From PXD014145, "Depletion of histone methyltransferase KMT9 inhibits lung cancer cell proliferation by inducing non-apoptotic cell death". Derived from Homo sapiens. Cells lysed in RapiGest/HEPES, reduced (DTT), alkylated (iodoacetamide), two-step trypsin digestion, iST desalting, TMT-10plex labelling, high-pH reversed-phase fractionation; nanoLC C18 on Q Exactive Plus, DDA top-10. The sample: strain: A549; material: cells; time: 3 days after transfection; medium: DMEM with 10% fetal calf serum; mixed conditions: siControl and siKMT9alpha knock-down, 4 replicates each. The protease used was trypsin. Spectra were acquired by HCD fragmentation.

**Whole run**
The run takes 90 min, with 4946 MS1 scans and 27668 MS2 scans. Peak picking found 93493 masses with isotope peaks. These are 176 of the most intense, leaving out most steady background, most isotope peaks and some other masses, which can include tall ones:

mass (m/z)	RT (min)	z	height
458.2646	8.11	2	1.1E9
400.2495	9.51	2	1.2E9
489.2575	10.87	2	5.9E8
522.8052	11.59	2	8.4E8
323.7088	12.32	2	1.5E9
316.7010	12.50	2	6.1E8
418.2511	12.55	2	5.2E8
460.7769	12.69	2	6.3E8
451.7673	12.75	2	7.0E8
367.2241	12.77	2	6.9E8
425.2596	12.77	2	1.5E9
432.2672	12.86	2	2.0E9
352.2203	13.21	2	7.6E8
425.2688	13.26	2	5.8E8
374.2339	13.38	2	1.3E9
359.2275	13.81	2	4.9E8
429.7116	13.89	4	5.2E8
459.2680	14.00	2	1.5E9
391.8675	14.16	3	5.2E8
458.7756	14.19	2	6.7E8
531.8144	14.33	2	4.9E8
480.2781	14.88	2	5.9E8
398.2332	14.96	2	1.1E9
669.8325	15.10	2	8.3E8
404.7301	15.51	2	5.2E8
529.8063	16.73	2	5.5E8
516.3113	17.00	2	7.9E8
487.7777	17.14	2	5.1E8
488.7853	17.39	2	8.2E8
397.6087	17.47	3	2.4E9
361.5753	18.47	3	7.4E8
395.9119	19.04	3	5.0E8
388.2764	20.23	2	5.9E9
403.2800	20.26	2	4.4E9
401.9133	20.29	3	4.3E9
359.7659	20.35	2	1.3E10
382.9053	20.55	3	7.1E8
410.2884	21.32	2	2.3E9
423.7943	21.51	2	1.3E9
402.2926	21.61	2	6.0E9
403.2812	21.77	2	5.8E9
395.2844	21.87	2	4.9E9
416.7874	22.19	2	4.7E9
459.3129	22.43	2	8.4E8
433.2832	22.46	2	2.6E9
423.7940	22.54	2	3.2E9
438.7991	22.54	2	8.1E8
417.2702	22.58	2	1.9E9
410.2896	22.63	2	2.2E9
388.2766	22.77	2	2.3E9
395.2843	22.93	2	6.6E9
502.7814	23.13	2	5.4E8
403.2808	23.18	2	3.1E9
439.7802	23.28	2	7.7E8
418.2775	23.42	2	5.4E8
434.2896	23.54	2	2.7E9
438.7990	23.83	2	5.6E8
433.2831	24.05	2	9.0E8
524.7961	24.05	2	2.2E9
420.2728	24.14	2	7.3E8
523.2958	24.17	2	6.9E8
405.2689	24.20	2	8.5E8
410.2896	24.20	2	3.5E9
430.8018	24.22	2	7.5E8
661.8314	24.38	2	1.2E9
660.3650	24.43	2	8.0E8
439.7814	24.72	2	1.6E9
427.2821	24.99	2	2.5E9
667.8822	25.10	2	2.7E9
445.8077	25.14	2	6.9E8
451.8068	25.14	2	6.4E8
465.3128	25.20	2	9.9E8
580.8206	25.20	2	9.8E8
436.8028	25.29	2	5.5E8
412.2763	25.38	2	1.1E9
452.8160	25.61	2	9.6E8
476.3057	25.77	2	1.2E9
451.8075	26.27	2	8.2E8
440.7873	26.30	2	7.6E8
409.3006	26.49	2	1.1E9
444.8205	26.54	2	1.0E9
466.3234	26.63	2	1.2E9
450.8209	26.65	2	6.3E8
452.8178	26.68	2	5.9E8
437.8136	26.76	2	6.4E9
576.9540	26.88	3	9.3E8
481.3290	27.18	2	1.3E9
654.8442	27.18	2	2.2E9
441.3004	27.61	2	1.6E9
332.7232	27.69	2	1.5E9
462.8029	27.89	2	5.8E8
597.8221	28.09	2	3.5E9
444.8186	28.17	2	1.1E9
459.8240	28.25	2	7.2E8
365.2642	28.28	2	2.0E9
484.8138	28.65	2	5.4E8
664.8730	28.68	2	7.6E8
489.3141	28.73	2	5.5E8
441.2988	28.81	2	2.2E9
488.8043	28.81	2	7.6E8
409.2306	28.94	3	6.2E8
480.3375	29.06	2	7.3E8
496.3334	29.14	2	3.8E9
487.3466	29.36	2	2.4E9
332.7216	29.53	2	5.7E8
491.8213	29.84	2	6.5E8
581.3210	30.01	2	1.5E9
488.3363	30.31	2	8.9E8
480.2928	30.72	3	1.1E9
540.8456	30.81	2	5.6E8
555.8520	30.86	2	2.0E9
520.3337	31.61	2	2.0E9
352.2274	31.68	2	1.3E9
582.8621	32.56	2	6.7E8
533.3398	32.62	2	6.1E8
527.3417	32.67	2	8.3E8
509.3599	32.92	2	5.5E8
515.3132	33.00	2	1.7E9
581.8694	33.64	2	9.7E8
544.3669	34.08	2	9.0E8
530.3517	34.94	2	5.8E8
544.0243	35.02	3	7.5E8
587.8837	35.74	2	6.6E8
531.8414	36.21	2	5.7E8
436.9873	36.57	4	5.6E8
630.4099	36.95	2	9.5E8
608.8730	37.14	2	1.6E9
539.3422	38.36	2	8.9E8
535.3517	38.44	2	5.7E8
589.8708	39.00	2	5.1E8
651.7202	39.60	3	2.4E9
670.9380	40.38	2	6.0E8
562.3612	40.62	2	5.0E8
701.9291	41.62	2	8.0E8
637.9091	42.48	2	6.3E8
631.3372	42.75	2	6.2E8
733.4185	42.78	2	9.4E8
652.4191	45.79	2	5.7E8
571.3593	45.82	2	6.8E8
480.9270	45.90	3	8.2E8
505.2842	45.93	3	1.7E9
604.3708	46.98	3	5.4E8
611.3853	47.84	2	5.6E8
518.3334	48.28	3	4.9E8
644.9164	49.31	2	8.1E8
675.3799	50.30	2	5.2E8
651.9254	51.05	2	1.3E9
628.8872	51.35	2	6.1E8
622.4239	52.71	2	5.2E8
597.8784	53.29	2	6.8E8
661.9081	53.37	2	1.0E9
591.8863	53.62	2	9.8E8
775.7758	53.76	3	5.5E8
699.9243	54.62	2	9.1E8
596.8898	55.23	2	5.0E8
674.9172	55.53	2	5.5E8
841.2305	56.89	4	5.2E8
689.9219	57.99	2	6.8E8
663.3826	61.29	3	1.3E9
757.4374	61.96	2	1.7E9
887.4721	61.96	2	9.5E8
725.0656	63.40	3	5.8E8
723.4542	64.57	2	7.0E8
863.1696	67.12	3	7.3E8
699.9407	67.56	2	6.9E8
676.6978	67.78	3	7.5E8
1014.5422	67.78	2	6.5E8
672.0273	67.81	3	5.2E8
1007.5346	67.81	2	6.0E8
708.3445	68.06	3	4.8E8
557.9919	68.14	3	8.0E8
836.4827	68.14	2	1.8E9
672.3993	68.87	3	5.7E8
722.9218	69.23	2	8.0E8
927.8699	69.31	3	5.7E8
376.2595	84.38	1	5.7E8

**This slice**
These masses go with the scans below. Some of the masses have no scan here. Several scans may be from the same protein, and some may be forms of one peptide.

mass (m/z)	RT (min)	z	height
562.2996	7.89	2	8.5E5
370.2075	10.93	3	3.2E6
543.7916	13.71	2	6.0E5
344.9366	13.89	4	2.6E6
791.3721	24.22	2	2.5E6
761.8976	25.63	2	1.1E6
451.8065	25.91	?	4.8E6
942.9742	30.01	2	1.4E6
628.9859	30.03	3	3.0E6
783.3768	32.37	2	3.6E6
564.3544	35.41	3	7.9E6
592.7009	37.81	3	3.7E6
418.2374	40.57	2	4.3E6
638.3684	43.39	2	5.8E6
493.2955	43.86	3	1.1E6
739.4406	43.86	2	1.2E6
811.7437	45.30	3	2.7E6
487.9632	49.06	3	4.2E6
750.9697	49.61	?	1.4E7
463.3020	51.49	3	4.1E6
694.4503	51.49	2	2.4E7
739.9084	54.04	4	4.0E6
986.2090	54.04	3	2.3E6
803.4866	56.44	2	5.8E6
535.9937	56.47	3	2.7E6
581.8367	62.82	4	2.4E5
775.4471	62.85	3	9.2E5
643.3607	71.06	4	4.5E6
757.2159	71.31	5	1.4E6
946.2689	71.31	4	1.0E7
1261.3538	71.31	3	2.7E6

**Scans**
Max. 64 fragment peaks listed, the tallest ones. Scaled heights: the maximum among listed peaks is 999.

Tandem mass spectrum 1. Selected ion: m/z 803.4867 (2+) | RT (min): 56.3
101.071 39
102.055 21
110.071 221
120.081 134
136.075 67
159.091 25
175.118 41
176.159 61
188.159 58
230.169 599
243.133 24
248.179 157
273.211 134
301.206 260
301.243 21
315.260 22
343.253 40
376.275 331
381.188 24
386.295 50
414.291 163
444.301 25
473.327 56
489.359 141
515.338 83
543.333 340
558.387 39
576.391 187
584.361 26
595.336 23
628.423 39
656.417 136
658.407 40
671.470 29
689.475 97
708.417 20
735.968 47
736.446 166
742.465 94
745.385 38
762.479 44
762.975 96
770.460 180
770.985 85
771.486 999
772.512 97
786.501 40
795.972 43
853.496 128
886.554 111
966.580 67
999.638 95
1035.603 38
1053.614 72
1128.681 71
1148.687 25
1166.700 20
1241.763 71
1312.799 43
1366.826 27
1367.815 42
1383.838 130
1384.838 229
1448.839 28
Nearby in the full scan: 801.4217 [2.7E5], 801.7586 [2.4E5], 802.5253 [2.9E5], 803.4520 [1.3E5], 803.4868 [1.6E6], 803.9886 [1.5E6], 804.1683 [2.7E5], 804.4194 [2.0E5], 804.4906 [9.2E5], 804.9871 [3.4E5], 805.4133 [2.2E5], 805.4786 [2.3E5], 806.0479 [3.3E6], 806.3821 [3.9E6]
Interpreted peaks: {"376.275": "y1", "489.359": "y2", "576.391": "y3", "689.475": "y4", "301.206": "b1", "414.291": "b2", "543.333": "b3", "656.417": "b4", "770.460": "b5", "671.470": "y4-H2O", "772.512": "y5-CH4SO", "886.554": "y6-CH4SO", "999.638": "y7-CH4SO", "1128.681": "y8-CH4SO", "1241.763": "y9-CH4SO", "853.496": "b6-CH4SO", "966.580": "b7-CH4SO", "1053.614": "b8-CH4SO", "1166.700": "b9-CH4SO", "273.211": "a1", "386.295": "a2", "515.338": "a3", "628.423": "a4", "742.465": "a5", "771.486": "parent-CH4SO(2+)", "102.055": "immonium E", "230.169": "whole tag"}
Leading candidate: [+229.1629]-ALELNM[+15.9949]LSLK[+229.1629] - near certain

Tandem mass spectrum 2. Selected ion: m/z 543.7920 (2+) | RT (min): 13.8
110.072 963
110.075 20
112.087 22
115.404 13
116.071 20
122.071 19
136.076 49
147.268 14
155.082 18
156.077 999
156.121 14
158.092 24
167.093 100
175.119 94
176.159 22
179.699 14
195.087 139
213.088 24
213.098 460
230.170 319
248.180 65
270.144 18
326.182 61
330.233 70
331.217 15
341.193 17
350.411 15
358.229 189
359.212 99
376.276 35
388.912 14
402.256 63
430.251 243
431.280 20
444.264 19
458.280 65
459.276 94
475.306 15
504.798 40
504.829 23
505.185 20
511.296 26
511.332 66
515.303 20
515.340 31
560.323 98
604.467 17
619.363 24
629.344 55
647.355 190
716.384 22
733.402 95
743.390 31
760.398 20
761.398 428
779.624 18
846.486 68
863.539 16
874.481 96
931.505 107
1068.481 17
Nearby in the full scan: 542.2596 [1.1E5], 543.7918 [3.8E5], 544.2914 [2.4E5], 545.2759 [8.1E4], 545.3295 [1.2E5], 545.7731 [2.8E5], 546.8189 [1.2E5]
Interpreted peaks: {"156.077": "y1", "213.098": "y2", "326.182": "y3", "358.229": "b1", "459.276": "b2", "560.323": "b3", "647.355": "b4", "761.398": "b5", "874.481": "b6", "931.505": "b7", "195.087": "y2-H2O", "629.344": "b4-H2O", "743.390": "b5-H2O", "330.233": "a1", "431.280": "a2", "619.363": "a4", "733.402": "a5", "846.486": "a6", "110.072": "immonium H", "230.170": "whole tag"}
Leading candidate: [+229.1629]-QTTSNLGH - near certain

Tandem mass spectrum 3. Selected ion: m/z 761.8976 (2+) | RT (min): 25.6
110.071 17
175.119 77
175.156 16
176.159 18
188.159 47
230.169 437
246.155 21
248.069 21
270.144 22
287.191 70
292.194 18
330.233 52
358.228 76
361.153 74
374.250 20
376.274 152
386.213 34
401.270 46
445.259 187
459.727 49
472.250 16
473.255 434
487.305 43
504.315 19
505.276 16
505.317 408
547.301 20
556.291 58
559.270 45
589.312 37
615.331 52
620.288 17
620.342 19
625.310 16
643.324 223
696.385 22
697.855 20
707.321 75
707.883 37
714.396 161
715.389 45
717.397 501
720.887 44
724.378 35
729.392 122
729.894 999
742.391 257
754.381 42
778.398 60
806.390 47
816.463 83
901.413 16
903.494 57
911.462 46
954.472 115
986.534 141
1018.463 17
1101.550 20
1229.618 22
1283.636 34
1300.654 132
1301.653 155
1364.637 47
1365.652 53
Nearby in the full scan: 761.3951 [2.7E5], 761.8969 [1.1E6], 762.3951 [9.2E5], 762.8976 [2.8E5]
Interpreted peaks: {"376.274": "y1", "505.317": "y2", "620.342": "y3", "717.397": "y4", "816.463": "y5", "903.494": "y6", "287.191": "b1", "358.228": "b2", "473.255": "b3", "620.288": "b4", "707.321": "b5", "806.390": "b6", "1018.463": "b8", "487.305": "y2-H2O", "986.534": "y7-CH4SO", "556.291": "b4-CH4SO", "643.324": "b5-CH4SO", "742.391": "b6-CH4SO", "954.472": "b8-CH4SO", "330.233": "a2", "445.259": "a3", "778.398": "a6", "729.894": "parent-CH4SO(2+)", "230.169": "whole tag"}
Leading candidate: [+229.1629]-GADM[+15.9949]SVPDEK[+229.1629] - near certain

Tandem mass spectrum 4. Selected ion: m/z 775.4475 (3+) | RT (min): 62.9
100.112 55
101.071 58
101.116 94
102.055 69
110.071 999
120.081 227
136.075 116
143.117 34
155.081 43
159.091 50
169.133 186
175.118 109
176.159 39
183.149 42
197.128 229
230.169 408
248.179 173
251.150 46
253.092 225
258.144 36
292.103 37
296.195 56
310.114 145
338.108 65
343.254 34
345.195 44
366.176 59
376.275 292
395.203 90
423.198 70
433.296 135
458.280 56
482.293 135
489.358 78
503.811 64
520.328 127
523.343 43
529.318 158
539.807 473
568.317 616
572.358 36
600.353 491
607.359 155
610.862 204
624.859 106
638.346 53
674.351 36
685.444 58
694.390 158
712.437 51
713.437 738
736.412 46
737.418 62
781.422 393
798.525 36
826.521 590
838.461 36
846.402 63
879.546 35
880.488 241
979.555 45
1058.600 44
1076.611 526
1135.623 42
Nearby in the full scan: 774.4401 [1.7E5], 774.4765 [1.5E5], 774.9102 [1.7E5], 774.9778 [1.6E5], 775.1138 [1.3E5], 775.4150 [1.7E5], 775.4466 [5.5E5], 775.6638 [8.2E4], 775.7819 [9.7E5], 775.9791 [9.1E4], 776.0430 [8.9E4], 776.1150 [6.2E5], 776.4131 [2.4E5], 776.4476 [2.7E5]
Interpreted peaks: {"376.275": "y1", "433.296": "y2", "520.328": "y3", "607.359": "y4", "694.390": "y5", "781.422": "y6", "880.488": "y7", "979.555": "y8", "1076.611": "y9", "345.195": "b1", "458.280": "b2", "529.318": "b3", "600.353": "b4", "713.437": "b5", "826.521": "b6", "482.293": "b7(2+)", "539.807": "b8(2+)", "1135.623": "b9", "568.317": "b9(2+)", "624.859": "b10(2+)", "1058.600": "y9-H2O", "572.358": "a4", "685.444": "a5", "798.525": "a6", "169.133": "internal PV-CO", "197.128": "internal PV", "251.150": "internal LH", "253.092": "internal HD", "296.195": "internal PVV", "310.114": "internal HDG", "366.176": "internal LHD", "423.198": "internal LHDG", "110.071": "immonium H", "230.169": "whole tag"}
Leading candidate: [+229.1629]-DLAALLHDGIPVVSSSSGK[+229.1629] - near certain

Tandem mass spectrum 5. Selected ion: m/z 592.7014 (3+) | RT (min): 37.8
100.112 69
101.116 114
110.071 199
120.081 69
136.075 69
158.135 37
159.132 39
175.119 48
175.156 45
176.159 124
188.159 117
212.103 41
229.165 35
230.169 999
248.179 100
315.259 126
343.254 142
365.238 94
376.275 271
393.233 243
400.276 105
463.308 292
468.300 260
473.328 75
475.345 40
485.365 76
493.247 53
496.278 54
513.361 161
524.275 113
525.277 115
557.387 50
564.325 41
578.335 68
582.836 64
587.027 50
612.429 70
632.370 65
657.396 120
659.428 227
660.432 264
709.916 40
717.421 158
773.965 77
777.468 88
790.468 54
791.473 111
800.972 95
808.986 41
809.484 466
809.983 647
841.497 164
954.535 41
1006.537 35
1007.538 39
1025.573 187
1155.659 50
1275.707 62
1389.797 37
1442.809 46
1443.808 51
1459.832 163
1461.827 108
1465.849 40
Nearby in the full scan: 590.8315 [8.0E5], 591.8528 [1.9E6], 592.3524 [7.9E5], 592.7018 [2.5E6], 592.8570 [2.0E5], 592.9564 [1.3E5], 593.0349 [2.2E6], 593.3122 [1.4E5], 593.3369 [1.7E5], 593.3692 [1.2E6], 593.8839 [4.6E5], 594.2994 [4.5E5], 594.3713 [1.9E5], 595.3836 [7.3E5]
Interpreted peaks: {"376.275": "y1", "463.308": "y2", "578.335": "y3", "468.300": "y4(2+)", "582.836": "y6(2+)", "632.370": "y7(2+)", "717.421": "y9(2+)", "343.254": "b1", "400.276": "b2", "513.361": "b3", "612.429": "b4", "841.497": "b6", "657.396": "b8(2+)", "315.259": "a1", "485.365": "a3", "587.027": "parent-NH3(3+)", "230.169": "whole tag"}
Leading candidate: [+229.1629]-LGLVNDK[+229.1629]DSK[+229.1629] - near certain

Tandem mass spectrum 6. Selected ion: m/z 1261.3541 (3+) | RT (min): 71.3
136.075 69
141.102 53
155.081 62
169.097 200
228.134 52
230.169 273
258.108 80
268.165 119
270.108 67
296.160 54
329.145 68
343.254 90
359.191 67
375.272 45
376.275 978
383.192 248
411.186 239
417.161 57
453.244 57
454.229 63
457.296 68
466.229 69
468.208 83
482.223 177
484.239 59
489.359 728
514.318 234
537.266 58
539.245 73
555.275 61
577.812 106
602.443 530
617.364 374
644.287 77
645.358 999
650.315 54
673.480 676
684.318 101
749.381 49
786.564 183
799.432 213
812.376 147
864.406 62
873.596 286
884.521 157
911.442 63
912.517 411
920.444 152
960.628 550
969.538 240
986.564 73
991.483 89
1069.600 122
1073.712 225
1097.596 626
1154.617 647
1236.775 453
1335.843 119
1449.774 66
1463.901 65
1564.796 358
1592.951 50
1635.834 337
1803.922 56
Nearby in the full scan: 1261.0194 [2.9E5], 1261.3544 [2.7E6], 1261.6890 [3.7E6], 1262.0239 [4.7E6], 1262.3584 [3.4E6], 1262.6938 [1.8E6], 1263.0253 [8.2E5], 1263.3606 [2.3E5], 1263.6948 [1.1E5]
Interpreted peaks: {"376.275": "y1", "489.359": "y2", "602.443": "y3", "673.480": "y4", "786.564": "y5", "873.596": "y6", "960.628": "y7", "1073.712": "y8", "1236.775": "y9", "1335.843": "y10", "1463.901": "y11", "1592.951": "y12", "343.254": "b1", "457.296": "b3", "514.318": "b4", "645.358": "b5", "799.432": "b7", "912.517": "b8", "969.538": "b9", "1097.596": "b10", "1154.617": "b11", "1449.774": "b14", "1564.796": "b15", "1635.834": "b16", "1803.922": "b18", "617.364": "a5", "884.521": "a8", "1069.600": "a10", "141.102": "internal AP-CO", "155.081": "internal PG", "169.097": "internal AP", "228.134": "internal QV", "258.108": "internal EQ", "268.165": "internal PGL", "296.160": "internal PPT", "329.145": "internal AEQ", "359.191": "internal SSLA", "383.192": "internal PAVD", "411.186": "internal PPTD", "417.161": "internal DTAE", "453.244": "internal PGLGQ", "482.223": "internal PPTDA", "484.239": "internal PAVDT", "555.275": "internal PAVDTA", "136.075": "immonium Y", "230.169": "whole tag"}
Leading candidate: [+229.1629]-LGGGMPGLGQGPPTDAPAVDTAEQVYISSLALLK[+229.1629] - near certain

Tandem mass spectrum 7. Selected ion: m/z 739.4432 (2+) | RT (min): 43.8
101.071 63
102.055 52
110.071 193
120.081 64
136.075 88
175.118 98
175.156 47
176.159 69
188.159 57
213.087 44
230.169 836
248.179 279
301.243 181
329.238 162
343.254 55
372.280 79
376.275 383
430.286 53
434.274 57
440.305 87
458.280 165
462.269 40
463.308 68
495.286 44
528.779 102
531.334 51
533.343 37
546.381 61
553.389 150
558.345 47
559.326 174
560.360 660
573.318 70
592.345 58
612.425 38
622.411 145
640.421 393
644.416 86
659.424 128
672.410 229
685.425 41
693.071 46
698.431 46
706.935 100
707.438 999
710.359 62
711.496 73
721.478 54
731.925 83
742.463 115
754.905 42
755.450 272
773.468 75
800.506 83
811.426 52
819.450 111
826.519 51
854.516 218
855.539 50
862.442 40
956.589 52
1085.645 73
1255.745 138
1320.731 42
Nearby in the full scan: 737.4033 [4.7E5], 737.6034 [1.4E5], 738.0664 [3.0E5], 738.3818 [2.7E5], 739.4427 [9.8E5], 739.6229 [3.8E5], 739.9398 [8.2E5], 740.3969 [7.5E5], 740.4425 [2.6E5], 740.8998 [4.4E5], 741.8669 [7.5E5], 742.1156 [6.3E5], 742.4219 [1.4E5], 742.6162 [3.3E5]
Interpreted peaks: {"376.275": "y1", "463.308": "y2", "560.360": "y3", "659.424": "y4", "329.238": "b1", "458.280": "b2", "559.326": "b3", "672.410": "b4", "819.450": "b5", "742.463": "y5-CH4SO", "956.589": "y7-CH4SO", "755.450": "b5-CH4SO", "854.516": "b6-CH4SO", "301.243": "a1", "430.286": "a2", "531.334": "a3", "644.416": "a4", "707.438": "parent-CH4SO(2+)", "102.055": "immonium E", "230.169": "whole tag"}
Leading candidate: [+229.1629]-VETLM[+15.9949]VPSK[+229.1629] - very likely

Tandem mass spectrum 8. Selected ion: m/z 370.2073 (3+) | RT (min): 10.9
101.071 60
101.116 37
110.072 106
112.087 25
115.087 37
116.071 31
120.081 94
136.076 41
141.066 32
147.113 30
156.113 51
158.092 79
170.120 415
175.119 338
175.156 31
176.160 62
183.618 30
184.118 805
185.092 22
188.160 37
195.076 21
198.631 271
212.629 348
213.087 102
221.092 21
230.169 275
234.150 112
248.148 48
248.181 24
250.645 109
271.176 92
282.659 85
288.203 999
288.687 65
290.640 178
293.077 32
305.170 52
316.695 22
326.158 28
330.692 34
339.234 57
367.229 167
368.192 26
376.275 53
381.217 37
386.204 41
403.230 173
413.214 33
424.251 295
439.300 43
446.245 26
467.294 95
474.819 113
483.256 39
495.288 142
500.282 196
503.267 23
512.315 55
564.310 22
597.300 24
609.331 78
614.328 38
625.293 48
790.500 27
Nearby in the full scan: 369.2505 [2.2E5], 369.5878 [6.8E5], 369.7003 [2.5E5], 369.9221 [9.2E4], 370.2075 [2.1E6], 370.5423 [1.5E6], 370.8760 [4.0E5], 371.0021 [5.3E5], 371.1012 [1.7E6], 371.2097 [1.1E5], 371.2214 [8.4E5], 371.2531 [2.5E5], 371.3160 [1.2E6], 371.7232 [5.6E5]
Interpreted peaks: {"175.119": "y1", "288.203": "y2", "403.230": "y3", "500.282": "y4", "250.645": "y4(2+)", "614.328": "y5", "367.229": "b1", "184.118": "b1(2+)", "424.251": "b2", "212.629": "b2(2+)", "495.288": "b3", "248.148": "b3(2+)", "609.331": "b4", "305.170": "b4(2+)", "158.092": "y1-NH3", "271.176": "y2-NH3", "386.204": "y3-NH3", "483.256": "y4-NH3", "597.300": "y5-NH3", "339.234": "a1", "467.294": "a3", "185.092": "internal PD-CO", "213.087": "internal PD", "110.072": "immonium H", "112.087": "immonium R-NH3", "230.169": "whole tag"}
Leading candidate: [+229.1629]-HGANPDLR - near certain

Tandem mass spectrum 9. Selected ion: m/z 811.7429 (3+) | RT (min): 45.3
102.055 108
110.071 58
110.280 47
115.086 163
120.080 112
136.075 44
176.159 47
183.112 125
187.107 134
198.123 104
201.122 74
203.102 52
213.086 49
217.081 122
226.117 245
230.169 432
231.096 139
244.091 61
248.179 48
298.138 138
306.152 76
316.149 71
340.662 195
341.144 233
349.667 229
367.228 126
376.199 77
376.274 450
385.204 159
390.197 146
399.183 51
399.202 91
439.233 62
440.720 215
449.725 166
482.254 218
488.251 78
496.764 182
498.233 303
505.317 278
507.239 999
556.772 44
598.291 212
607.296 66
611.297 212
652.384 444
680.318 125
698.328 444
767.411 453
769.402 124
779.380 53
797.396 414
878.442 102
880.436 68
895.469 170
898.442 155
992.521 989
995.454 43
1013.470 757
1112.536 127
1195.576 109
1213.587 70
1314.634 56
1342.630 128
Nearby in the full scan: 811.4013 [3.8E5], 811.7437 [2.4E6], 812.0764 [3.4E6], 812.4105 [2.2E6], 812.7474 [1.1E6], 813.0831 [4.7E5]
Interpreted peaks: {"376.274": "y1", "505.317": "y2", "652.384": "y3", "767.411": "y4", "895.469": "y5", "992.521": "y6", "496.764": "y6(2+)", "367.228": "b1", "482.254": "b2", "611.297": "b3", "306.152": "b3(2+)", "698.328": "b4", "349.667": "b4(2+)", "797.396": "b5", "399.202": "b5(2+)", "898.442": "b6", "449.725": "b6(2+)", "1013.470": "b7", "507.239": "b7(2+)", "1112.536": "b8", "556.772": "b8(2+)", "1213.587": "b9", "607.296": "b9(2+)", "1342.630": "b10", "878.442": "y5-NH3", "439.233": "y5-H2O(2+)", "488.251": "y6-NH3(2+)", "680.318": "b4-H2O", "340.662": "b4-H2O(2+)", "779.380": "b5-H2O", "390.197": "b5-H2O(2+)", "880.436": "b6-H2O", "440.720": "b6-H2O(2+)", "995.454": "b7-H2O", "498.233": "b7-H2O(2+)", "1195.576": "b9-H2O", "598.291": "b9-H2O(2+)", "769.402": "a5", "1314.634": "a10", "183.112": "internal VT-H2O", "187.107": "internal SV", "198.123": "internal PQ-CO", "201.122": "internal VT", "203.102": "internal TE-CO", "213.086": "internal TE-H2O", "217.081": "internal ES", "226.117": "internal PQ", "231.096": "internal TE", "244.091": "internal QD", "298.138": "internal ESV-H2O", "316.149": "internal ESV", "341.144": "internal PQD", "102.055": "immonium E", "110.071": "immonium H", "120.080": "immonium F", "230.169": "whole tag"}
Leading candidate: [+229.1629]-HDESVTDVTEVPQDFEK[+229.1629] - near certain

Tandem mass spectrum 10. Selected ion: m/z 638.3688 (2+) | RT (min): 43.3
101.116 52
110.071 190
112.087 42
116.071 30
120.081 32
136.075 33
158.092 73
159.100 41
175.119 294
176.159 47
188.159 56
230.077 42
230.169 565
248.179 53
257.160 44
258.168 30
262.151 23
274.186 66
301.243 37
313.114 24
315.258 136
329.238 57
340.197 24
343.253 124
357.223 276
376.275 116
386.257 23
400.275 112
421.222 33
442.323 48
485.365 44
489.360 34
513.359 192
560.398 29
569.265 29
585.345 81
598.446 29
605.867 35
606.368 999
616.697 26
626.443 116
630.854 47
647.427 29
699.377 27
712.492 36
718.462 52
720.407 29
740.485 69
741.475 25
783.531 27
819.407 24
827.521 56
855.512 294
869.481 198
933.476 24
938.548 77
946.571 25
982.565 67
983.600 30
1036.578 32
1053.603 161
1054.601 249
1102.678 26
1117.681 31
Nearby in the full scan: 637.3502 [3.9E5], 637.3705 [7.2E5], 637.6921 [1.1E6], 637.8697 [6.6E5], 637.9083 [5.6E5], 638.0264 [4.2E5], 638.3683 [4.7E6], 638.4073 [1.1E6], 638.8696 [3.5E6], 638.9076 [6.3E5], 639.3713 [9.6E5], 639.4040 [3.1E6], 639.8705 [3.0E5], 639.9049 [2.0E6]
Interpreted peaks: {"175.119": "y1", "274.186": "y2", "421.222": "y3", "933.476": "y8", "343.253": "b1", "400.275": "b2", "513.359": "b3", "626.443": "b4", "740.485": "b5", "855.512": "b6", "158.092": "y1-NH3", "257.160": "y2-NH3", "357.223": "y3-CH4SO", "699.377": "y6-CH4SO", "869.481": "y8-CH4SO", "938.548": "b7-CH4SO", "315.258": "a1", "485.365": "a3", "598.446": "a4", "712.492": "a5", "827.521": "a6", "606.368": "parent-CH4SO(2+)", "112.087": "immonium R-NH3", "230.169": "whole tag"}
Leading candidate: [+229.1629]-IGLINDM[+15.9949]VR - near certain

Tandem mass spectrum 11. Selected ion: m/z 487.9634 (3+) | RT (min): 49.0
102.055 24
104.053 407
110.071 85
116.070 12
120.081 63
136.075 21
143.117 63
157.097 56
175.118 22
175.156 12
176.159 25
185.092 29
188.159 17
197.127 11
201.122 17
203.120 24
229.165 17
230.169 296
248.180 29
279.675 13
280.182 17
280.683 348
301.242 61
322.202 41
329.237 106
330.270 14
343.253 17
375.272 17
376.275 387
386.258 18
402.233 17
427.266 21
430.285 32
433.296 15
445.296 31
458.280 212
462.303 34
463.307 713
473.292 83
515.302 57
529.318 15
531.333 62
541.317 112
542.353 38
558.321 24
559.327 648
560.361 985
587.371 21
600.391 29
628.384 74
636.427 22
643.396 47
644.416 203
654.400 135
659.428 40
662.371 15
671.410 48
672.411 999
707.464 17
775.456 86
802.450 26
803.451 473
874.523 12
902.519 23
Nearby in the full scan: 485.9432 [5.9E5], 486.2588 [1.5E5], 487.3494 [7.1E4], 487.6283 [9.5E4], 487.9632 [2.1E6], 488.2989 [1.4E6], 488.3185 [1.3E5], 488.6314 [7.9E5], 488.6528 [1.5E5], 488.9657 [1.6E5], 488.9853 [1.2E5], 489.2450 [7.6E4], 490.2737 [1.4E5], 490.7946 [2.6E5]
Relative to scan 7, the neutral mass is about 16.00 Da lighter. Recurring here: that scan's b1, b2, b3, b4, y1, y2, y3 and y4. Moved by the same mass: scan 7's b5 to 803.451.
Interpreted peaks: {"376.275": "y1", "463.307": "y2", "560.361": "y3", "280.683": "y3(2+)", "659.428": "y4", "329.237": "b1", "458.280": "b2", "559.327": "b3", "672.411": "b4", "803.451": "b5", "902.519": "b6", "445.296": "y2-H2O", "542.353": "y3-H2O", "558.321": "y8-H2O(2+)", "541.317": "b3-H2O", "654.400": "b4-H2O", "301.242": "a1", "430.285": "a2", "531.333": "a3", "644.416": "a4", "775.456": "a5", "874.523": "a6", "157.097": "internal PS-CO", "185.092": "internal PS", "197.127": "internal VP", "102.055": "immonium E", "104.053": "immonium M", "230.169": "whole tag"}
Leading candidate: [+229.1629]-VETLMVPSK[+229.1629] - near certain

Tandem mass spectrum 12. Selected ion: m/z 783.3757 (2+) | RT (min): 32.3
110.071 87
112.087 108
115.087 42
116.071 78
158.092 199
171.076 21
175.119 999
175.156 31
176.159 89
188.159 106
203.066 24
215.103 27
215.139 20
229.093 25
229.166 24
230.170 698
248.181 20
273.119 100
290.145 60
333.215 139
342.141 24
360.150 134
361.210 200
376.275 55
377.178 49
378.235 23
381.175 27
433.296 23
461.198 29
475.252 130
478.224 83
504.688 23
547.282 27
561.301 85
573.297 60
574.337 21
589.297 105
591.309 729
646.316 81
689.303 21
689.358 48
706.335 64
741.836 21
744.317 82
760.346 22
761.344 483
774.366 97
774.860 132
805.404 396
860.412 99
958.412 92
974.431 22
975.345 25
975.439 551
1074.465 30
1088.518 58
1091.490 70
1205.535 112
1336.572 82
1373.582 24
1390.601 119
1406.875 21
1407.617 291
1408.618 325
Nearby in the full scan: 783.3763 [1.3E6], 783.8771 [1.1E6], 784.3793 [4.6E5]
Interpreted peaks: {"175.119": "y1", "290.145": "y2", "377.178": "y3", "478.224": "y4", "591.309": "y5", "706.335": "y6", "805.404": "y7", "1091.490": "y10", "1205.535": "y11", "361.210": "b1", "475.252": "b2", "589.297": "b3", "646.316": "b4", "761.344": "b5", "860.412": "b6", "975.439": "b7", "1088.518": "b8", "158.092": "y1-NH3", "273.119": "y2-NH3", "360.150": "y3-NH3", "461.198": "y4-NH3", "573.297": "y5-H2O", "689.303": "y6-NH3", "1074.465": "y10-NH3", "744.317": "b5-NH3", "958.412": "b7-NH3", "333.215": "a1", "561.301": "a3", "774.366": "parent-H2O(2+)", "774.860": "parent-NH3(2+)", "203.066": "internal SD", "215.103": "internal DV", "215.139": "internal LT", "229.093": "internal NN", "112.087": "immonium R-NH3", "230.170": "whole tag"}
Leading candidate: [+229.1629]-MNNGDVDLTSDR - near certain

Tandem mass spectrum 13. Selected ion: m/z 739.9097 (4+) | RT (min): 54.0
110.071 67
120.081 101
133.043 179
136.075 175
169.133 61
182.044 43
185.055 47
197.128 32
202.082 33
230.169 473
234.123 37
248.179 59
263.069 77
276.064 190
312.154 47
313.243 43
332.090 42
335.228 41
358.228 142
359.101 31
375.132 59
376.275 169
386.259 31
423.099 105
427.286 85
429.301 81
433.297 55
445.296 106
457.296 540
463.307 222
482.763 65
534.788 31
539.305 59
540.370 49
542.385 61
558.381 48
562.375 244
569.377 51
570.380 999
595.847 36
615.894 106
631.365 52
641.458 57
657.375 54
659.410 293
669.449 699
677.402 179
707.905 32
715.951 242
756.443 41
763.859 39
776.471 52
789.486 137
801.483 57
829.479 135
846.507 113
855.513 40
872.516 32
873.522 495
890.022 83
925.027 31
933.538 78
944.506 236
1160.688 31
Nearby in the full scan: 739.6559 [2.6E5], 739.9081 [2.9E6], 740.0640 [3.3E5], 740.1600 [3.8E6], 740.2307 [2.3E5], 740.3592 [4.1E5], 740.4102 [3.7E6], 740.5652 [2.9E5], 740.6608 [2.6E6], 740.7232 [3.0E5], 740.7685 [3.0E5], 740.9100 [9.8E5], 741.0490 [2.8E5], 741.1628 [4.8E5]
Interpreted peaks: {"376.275": "y1", "463.307": "y2", "562.375": "y3", "677.402": "y4", "776.471": "y5", "873.522": "y6", "615.894": "y7(2+)", "659.410": "y8(2+)", "715.951": "y9(2+)", "789.486": "y10(2+)", "846.507": "y11(2+)", "890.022": "y12(2+)", "933.538": "y13(2+)", "358.228": "b2", "457.296": "b3", "570.380": "b4", "669.449": "b5", "829.479": "b6", "944.506": "b7", "445.296": "y2-H2O", "855.513": "y6-H2O", "925.027": "y13-NH3(2+)", "429.301": "a3", "542.385": "a4", "641.458": "a5", "801.483": "a6", "169.133": "internal PV-CO", "197.128": "internal PV", "202.082": "internal SN", "263.069": "internal DM[+15.9949]", "276.064": "internal C[+57.0215]D", "312.154": "internal PVD", "375.132": "internal VC[+57.0215]D", "423.099": "internal C[+57.0215]DM[+15.9949]", "540.370": "internal LSK[+229.1629]-H2O", "558.381": "internal LSK[+229.1629]", "120.081": "immonium F", "133.043": "immonium C(cam)", "230.169": "whole tag"}
Leading candidate: [+229.1629]-GAVLVC[+57.0215]DM[+15.9949]SSNFLSK[+229.1629]PVDVSK[+229.1629] - near certain

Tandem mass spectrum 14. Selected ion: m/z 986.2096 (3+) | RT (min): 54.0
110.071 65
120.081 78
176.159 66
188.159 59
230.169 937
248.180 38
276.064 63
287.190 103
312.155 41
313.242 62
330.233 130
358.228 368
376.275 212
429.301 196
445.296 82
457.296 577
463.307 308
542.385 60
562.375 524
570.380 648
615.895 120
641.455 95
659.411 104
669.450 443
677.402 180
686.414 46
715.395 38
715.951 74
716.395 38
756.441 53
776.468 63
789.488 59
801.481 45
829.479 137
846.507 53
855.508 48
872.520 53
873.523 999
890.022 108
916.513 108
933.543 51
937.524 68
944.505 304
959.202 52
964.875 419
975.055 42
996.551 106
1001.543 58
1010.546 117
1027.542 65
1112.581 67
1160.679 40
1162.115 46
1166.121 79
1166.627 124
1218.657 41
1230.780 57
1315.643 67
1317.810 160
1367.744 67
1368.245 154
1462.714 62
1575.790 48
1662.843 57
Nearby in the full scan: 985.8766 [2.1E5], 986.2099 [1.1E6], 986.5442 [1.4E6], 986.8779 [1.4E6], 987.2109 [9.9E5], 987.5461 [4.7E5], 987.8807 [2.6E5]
The same neutral mass as scan 13, at another charge and at about the same time. Shared peaks include scan 13's y6, y7(2+), y8(2+), y9(2+), y10(2+), y11(2+), y12(2+) and y13(2+).
Interpreted peaks: {"376.275": "y1", "463.307": "y2", "562.375": "y3", "677.402": "y4", "776.468": "y5", "873.523": "y6", "1230.780": "y7", "615.895": "y7(2+)", "1317.810": "y8", "659.411": "y8(2+)", "715.951": "y9(2+)", "789.488": "y10(2+)", "846.507": "y11(2+)", "890.022": "y12(2+)", "933.543": "y13(2+)", "287.190": "b1", "358.228": "b2", "457.296": "b3", "570.380": "b4", "669.450": "b5", "829.479": "b6", "944.505": "b7", "445.296": "y2-H2O", "855.508": "y6-H2O", "1027.542": "b8-CH4SO", "1315.643": "b11-CH4SO", "1462.714": "b12-CH4SO", "1662.843": "b14-CH4SO", "330.233": "a2", "429.301": "a3", "542.385": "a4", "641.455": "a5", "801.481": "a6", "916.513": "a7", "964.875": "parent-CH4SO(3+)", "276.064": "internal C[+57.0215]D", "312.155": "internal PVD", "120.081": "immonium F", "230.169": "whole tag"}
Leading candidate: [+229.1629]-GAVLVC[+57.0215]DM[+15.9949]SSNFLSK[+229.1629]PVDVSK[+229.1629] - near certain

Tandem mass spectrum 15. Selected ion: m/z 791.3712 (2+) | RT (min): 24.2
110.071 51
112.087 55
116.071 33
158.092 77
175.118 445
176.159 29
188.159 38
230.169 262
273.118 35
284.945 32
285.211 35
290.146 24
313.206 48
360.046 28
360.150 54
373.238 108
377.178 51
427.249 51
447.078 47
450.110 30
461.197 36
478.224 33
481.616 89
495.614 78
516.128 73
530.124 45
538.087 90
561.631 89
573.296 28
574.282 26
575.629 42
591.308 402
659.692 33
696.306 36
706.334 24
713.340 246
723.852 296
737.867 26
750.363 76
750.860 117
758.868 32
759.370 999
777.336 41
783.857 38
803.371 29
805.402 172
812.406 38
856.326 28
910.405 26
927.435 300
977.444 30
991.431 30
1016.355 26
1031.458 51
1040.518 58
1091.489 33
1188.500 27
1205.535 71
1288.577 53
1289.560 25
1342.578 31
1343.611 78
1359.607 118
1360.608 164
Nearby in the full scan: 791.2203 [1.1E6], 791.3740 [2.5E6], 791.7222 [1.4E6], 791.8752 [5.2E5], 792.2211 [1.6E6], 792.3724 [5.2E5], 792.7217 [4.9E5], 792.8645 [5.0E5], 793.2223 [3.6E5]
Against scan 12, this peptide measures about 15.99 Da heavier. Recurring here: scan 12's y2, y3, y4, y5, y6, y7, y10 and y11. Shifted by that mass: scan 12's b5 to 777.336, b7 to 991.431.
Interpreted peaks: {"175.118": "y1", "290.146": "y2", "377.178": "y3", "478.224": "y4", "591.308": "y5", "706.334": "y6", "805.402": "y7", "977.444": "y9", "1091.489": "y10", "1205.535": "y11", "777.336": "b5", "991.431": "b7", "158.092": "y1-NH3", "273.118": "y2-NH3", "360.150": "y3-NH3", "461.197": "y4-NH3", "573.296": "y5-H2O", "574.282": "y5-NH3", "1188.500": "y11-NH3", "427.249": "b2-CH4SO", "713.340": "b5-CH4SO", "812.406": "b6-CH4SO", "927.435": "b7-CH4SO", "1040.518": "b8-CH4SO", "759.370": "parent-CH4SO(2+)", "112.087": "immonium R-NH3", "230.169": "whole tag"}
Leading candidate: [+229.1629]-M[+15.9949]NNGDVDLTSDR - near certain

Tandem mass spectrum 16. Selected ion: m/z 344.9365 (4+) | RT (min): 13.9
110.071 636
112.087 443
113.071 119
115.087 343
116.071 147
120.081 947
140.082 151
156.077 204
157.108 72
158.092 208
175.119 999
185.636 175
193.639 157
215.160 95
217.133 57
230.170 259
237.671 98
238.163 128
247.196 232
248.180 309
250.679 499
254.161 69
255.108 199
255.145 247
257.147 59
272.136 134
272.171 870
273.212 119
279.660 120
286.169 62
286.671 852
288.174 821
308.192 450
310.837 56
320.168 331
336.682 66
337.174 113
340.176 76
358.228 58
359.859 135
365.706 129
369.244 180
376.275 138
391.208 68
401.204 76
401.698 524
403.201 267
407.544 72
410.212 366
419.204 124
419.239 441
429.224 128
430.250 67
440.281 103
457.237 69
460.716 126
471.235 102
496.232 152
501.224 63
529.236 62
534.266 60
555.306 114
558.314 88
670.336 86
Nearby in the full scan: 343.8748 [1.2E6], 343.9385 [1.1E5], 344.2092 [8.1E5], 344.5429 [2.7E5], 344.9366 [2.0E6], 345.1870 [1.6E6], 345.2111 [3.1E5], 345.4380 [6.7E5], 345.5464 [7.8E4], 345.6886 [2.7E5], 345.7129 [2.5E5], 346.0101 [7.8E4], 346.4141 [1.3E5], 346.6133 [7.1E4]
Interpreted peaks: {"175.119": "y1", "272.171": "y2", "419.239": "y3", "288.174": "y4(2+)", "403.201": "y6(2+)", "460.716": "y7(2+)", "496.232": "y8(2+)", "193.639": "b1(2+)", "286.671": "b3(2+)", "401.698": "b5(2+)", "320.168": "b6(3+)", "157.108": "y1-H2O", "158.092": "y1-NH3", "254.161": "y2-H2O", "255.145": "y2-NH3", "558.314": "y4-NH3", "279.660": "y4-NH3(2+)", "336.682": "y5-H2O(2+)", "337.174": "y5-NH3(2+)", "440.281": "b2-NH3", "555.306": "b3-NH3", "670.336": "b4-NH3", "471.235": "b6-NH3(2+)", "272.136": "internal DR", "419.204": "internal DRF", "112.087": "immonium R-NH3", "120.081": "immonium F", "230.170": "whole tag"}
Leading candidate: [+229.1629]-RADDDRFPR - near certain

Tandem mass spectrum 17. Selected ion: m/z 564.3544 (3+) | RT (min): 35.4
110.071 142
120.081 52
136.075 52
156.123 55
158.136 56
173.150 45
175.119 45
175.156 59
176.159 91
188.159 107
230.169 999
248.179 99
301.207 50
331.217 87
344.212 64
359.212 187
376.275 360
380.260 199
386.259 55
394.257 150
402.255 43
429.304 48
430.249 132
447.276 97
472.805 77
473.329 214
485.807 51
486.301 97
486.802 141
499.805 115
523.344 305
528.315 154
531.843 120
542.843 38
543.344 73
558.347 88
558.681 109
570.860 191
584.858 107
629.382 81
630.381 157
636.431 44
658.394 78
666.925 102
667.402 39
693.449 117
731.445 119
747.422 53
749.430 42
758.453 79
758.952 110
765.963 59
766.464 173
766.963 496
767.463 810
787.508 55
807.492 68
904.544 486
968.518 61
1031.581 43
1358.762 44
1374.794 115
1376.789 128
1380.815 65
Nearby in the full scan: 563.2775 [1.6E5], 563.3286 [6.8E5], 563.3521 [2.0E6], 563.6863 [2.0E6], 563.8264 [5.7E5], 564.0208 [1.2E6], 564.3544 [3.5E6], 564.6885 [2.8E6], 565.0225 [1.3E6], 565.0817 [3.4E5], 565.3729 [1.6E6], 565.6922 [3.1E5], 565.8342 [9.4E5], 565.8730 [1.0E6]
Interpreted peaks: {"376.275": "y1", "523.344": "y2", "636.431": "y3", "693.449": "y4", "807.492": "y5", "904.544": "y6", "666.925": "y8(2+)", "359.212": "b1", "430.249": "b2", "787.508": "b3", "394.257": "b3(2+)", "499.805": "b5(2+)", "528.315": "b6(2+)", "584.858": "b7(2+)", "658.394": "b8(2+)", "331.217": "a1", "402.255": "a2", "558.347": "parent-H2O(3+)", "558.681": "parent-NH3(3+)", "120.081": "immonium F", "230.169": "whole tag"}
Leading candidate: [+229.1629]-EAK[+229.1629]PNGIFK[+229.1629] - near certain

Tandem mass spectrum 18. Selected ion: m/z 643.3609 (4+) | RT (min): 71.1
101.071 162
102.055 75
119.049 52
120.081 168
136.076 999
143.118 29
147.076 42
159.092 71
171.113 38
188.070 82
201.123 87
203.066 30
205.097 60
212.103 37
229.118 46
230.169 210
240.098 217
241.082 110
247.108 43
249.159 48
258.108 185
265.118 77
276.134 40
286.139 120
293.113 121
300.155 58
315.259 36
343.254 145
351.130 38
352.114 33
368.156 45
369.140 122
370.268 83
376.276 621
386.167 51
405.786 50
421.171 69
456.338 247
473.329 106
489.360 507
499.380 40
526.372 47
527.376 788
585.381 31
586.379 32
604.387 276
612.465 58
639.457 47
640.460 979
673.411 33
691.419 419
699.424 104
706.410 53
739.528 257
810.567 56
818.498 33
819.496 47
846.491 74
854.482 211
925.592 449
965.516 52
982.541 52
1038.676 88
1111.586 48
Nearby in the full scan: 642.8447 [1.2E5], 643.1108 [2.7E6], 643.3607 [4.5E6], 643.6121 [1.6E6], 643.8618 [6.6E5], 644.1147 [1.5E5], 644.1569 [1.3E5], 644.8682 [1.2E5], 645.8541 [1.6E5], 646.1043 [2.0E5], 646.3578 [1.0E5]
Interpreted peaks: {"376.276": "y1", "489.360": "y2", "604.387": "y3", "691.419": "y4", "854.482": "y5", "982.541": "y6", "1111.586": "y7", "343.254": "b1", "456.338": "b2", "527.376": "b3", "640.460": "b4", "739.528": "b5", "810.567": "b6", "925.592": "b7", "1038.676": "b8", "586.379": "y3-H2O", "673.411": "y4-H2O", "965.516": "y6-NH3", "315.259": "a1", "499.380": "a3", "612.465": "a4", "143.118": "internal VA-CO", "171.113": "internal VA", "201.123": "internal DL-CO", "203.066": "internal SD", "229.118": "internal DL", "240.098": "internal EQ-H2O", "258.108": "internal EQ", "265.118": "internal YE-CO", "286.139": "internal VAD", "293.113": "internal YE", "300.155": "internal ADL", "368.156": "internal QEQ-H2O", "386.167": "internal QEQ", "421.171": "internal YEQ", "101.071": "immonium Q", "102.055": "immonium E", "136.076": "immonium Y", "230.169": "whole tag"}
Leading candidate: [+229.1629]-LLAIVADLYEQEQYSDLK[+229.1629] isolated at M+1 - near certain

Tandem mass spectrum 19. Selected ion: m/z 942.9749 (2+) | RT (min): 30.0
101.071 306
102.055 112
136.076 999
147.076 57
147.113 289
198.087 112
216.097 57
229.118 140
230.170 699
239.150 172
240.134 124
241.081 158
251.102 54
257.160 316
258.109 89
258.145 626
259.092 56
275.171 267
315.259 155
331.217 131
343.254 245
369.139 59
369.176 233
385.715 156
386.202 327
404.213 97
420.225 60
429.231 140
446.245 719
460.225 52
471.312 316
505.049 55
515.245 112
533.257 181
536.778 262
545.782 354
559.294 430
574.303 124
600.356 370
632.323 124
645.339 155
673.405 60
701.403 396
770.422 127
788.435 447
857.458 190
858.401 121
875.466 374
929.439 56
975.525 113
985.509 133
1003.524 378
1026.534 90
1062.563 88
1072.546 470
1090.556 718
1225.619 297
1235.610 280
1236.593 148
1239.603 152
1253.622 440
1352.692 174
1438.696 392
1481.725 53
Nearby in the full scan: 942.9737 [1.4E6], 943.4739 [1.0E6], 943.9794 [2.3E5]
Interpreted peaks: {"460.225": "y6", "559.294": "y7", "858.401": "y10", "929.439": "y11", "1239.603": "y14", "1438.696": "y17", "331.217": "b1", "446.245": "b2", "574.303": "b4", "645.339": "b5", "1026.534": "b9", "1481.725": "b14", "230.170": "whole tag"}
Leading candidate: [+229.1629]-TDGAAPNVAPSDVGGGGGR isolated at M+1 - near certain

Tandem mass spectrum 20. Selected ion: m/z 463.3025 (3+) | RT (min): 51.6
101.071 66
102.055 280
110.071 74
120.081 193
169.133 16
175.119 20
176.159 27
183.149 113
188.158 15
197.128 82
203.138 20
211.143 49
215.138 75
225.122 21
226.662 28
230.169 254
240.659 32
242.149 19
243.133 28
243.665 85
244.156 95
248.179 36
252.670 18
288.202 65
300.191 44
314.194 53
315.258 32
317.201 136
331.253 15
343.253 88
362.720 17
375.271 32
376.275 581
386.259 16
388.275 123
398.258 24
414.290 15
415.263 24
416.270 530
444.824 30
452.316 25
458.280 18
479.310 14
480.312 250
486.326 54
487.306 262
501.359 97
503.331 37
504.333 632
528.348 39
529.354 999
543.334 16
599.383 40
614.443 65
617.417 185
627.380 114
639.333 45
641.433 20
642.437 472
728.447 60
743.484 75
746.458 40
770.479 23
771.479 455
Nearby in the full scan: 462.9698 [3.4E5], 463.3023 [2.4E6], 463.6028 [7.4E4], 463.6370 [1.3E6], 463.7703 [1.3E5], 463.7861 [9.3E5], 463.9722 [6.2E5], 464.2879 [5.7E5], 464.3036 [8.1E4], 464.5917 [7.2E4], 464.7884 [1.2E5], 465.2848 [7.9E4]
Interpreted peaks: {"376.275": "y1", "504.333": "y2", "252.670": "y2(2+)", "617.417": "y3", "746.458": "y4", "317.201": "b1", "416.270": "b2", "529.354": "b3", "642.437": "b4", "771.479": "b5", "486.326": "y2-H2O", "487.306": "y2-NH3", "244.156": "y2-NH3(2+)", "728.447": "y4-H2O", "398.258": "b2-H2O", "388.275": "a2", "501.359": "a3", "614.443": "a4", "743.484": "a5", "215.138": "internal LE-CO", "225.122": "internal LE-H2O", "242.149": "internal IQ", "243.133": "internal LE", "101.071": "immonium Q", "102.055": "immonium E", "230.169": "whole tag"}
Leading candidate: [+229.1629]-SVLLEIQK[+229.1629] - near certain

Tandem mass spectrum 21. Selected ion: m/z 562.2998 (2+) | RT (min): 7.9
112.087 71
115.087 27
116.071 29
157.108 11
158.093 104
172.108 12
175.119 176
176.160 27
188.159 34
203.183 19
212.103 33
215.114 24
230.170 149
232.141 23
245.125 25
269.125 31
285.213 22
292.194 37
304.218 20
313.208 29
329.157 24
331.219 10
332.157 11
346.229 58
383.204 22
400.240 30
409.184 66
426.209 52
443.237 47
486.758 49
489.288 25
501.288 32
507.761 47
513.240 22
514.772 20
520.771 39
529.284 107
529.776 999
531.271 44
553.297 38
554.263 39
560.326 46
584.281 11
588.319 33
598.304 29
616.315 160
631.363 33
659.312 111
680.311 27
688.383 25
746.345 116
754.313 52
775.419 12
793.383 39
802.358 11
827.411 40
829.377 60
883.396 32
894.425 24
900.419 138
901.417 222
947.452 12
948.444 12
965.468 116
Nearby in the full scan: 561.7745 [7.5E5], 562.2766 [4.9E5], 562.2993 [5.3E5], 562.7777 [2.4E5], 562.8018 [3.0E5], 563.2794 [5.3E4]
Interpreted peaks: {"175.119": "y1", "793.383": "y9", "331.219": "b1", "489.288": "b3", "560.326": "b4", "631.363": "b5", "688.383": "b6", "775.419": "b7", "157.108": "y1-H2O", "158.093": "y1-NH3", "245.125": "y2-NH3", "332.157": "y3-NH3", "400.240": "b2-H2O", "553.297": "parent-H2O(2+)", "112.087": "immonium R-NH3", "230.170": "whole tag"}
Leading candidate: [+229.1629]-TSAAAGSSSR - very likely

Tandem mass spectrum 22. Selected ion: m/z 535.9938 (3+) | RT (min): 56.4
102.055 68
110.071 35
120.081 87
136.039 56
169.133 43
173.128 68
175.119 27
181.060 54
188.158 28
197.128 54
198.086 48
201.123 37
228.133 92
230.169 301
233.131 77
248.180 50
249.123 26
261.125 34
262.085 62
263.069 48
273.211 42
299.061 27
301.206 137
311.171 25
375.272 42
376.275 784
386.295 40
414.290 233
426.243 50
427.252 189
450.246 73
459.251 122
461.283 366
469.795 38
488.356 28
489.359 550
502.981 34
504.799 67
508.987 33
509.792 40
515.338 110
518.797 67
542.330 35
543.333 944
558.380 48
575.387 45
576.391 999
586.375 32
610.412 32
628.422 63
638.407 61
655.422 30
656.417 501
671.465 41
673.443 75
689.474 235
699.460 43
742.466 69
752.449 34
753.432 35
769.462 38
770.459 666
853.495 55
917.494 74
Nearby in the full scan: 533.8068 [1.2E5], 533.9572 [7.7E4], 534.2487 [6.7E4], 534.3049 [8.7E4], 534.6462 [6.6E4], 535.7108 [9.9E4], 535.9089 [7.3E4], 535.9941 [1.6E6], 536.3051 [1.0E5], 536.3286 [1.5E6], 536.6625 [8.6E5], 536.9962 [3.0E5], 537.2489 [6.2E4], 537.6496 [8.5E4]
Same neutral mass as scan 1, in a different charge state and at about the same time. The peaks in common include scan 1's b2, b3, b4, b5, y1, y2, y3 and y4.
Interpreted peaks: {"376.275": "y1", "489.359": "y2", "576.391": "y3", "689.474": "y4", "301.206": "b1", "414.290": "b2", "543.333": "b3", "656.417": "b4", "770.459": "b5", "917.494": "b6", "558.380": "y3-H2O", "671.465": "y4-H2O", "638.407": "b4-H2O", "752.449": "b5-H2O", "753.432": "b5-NH3", "853.495": "b6-CH4SO", "273.211": "a1", "386.295": "a2", "515.338": "a3", "628.422": "a4", "742.466": "a5", "173.128": "internal LS-CO", "201.123": "internal LS", "228.133": "internal LN", "233.131": "internal M[+15.9949]L-CO", "261.125": "internal M[+15.9949]L", "262.085": "internal NM[+15.9949]", "102.055": "immonium E", "230.169": "whole tag"}
Leading candidate: [+229.1629]-ALELNM[+15.9949]LSLK[+229.1629] - near certain

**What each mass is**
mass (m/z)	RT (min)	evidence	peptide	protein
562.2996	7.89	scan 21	[+229.1629]-TSAAAGSSSR	HECTD1
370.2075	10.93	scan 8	[+229.1629]-HGANPDLR	HECTD1
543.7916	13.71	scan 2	[+229.1629]-QTTSNLGH	PSMD14
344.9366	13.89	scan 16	[+229.1629]-RADDDRFPR	EIF3A
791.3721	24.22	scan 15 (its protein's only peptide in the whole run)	[+229.1629]-M[+15.9949]NNGDVDLTSDR	CNTN1 (rests on one peptide)
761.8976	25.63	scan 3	[+229.1629]-GADM[+15.9949]SVPDEK[+229.1629]	ANKFY1
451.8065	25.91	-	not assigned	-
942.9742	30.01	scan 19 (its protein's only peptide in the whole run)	[+229.1629]-TDGAAPNVAPSDVGGGGGR isolated at M+1	CNTN1 (rests on one peptide)
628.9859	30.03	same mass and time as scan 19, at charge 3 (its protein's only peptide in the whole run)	[+229.1629]-TDGAAPNVAPSDVGGGGGR isolated at M+1	CNTN1 (rests on one peptide)
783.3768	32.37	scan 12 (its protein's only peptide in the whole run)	[+229.1629]-MNNGDVDLTSDR	CNTN1 (rests on one peptide)
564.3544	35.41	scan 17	[+229.1629]-EAK[+229.1629]PNGIFK[+229.1629]	EGFR
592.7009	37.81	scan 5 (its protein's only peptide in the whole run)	[+229.1629]-LGLVNDK[+229.1629]DSK[+229.1629]	UPF2 (rests on one peptide)
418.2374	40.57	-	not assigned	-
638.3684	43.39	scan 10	[+229.1629]-IGLINDM[+15.9949]VR	EIF3A
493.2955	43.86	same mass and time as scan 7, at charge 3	[+229.1629]-VETLM[+15.9949]VPSK[+229.1629]	KTN1
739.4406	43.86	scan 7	[+229.1629]-VETLM[+15.9949]VPSK[+229.1629]	KTN1
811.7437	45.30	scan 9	[+229.1629]-HDESVTDVTEVPQDFEK[+229.1629]	KIF16B
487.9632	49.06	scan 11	[+229.1629]-VETLMVPSK[+229.1629]	KTN1
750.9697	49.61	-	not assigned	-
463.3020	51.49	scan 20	[+229.1629]-SVLLEIQK[+229.1629]	PSAT1
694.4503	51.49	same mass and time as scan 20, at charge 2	[+229.1629]-SVLLEIQK[+229.1629]	PSAT1
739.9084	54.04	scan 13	[+229.1629]-GAVLVC[+57.0215]DM[+15.9949]SSNFLSK[+229.1629]PVDVSK[+229.1629]	PSAT1
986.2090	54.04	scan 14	[+229.1629]-GAVLVC[+57.0215]DM[+15.9949]SSNFLSK[+229.1629]PVDVSK[+229.1629]	PSAT1
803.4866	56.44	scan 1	[+229.1629]-ALELNM[+15.9949]LSLK[+229.1629]	PSAT1
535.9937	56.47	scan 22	[+229.1629]-ALELNM[+15.9949]LSLK[+229.1629]	PSAT1
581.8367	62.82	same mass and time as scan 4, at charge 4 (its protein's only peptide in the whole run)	[+229.1629]-DLAALLHDGIPVVSSSSGK[+229.1629]	APAF1 (rests on one peptide)
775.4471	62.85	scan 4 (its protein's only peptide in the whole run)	[+229.1629]-DLAALLHDGIPVVSSSSGK[+229.1629]	APAF1 (rests on one peptide)
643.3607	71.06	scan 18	[+229.1629]-LLAIVADLYEQEQYSDLK[+229.1629] isolated at M+1	ANKFY1
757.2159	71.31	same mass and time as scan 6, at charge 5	[+229.1629]-LGGGMPGLGQGPPTDAPAVDTAEQVYISSLALLK[+229.1629]	PSMD14
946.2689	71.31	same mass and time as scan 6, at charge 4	[+229.1629]-LGGGMPGLGQGPPTDAPAVDTAEQVYISSLALLK[+229.1629]	PSMD14
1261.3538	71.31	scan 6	[+229.1629]-LGGGMPGLGQGPPTDAPAVDTAEQVYISSLALLK[+229.1629]	PSMD14

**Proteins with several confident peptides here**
- Scans 1, 13, 14, 20 and 22: 3 peptides of Phosphoserine aminotransferase (PSAT1, Q9Y617). These scans cover residues 20-27, 170-190 and 324-333 of its 370 residues.
- Scans 2 and 6: 2 peptides of 26S proteasome non-ATPase regulatory subunit 14 (PSMD14, O00487). These scans cover residues 7-40 and 176-183 of its 310 residues.
- Scans 3 and 18: 2 peptides of Rabankyrin-5 (ANKFY1, Q9P2R3). These scans cover residues 54-71 and 678-687 of its 1169 residues.
- Scans 8 and 21: 2 peptides of E3 ubiquitin-protein ligase HECTD1 (HECTD1, Q9ULT8). These scans cover residues 449-456 and 1372-1381 of its 2610 residues.
- Scans 10 and 16: 2 peptides of Eukaryotic translation initiation factor 3 subunit A (EIF3A, Q14152). These scans cover residues 368-376 and 1151-1159 of its 1382 residues.
- Scans 12, 15 and 19: 2 peptides of Contactin-1 (CNTN1, Q12860). These scans cover residues 79-90 and 701-719 of its 1018 residues.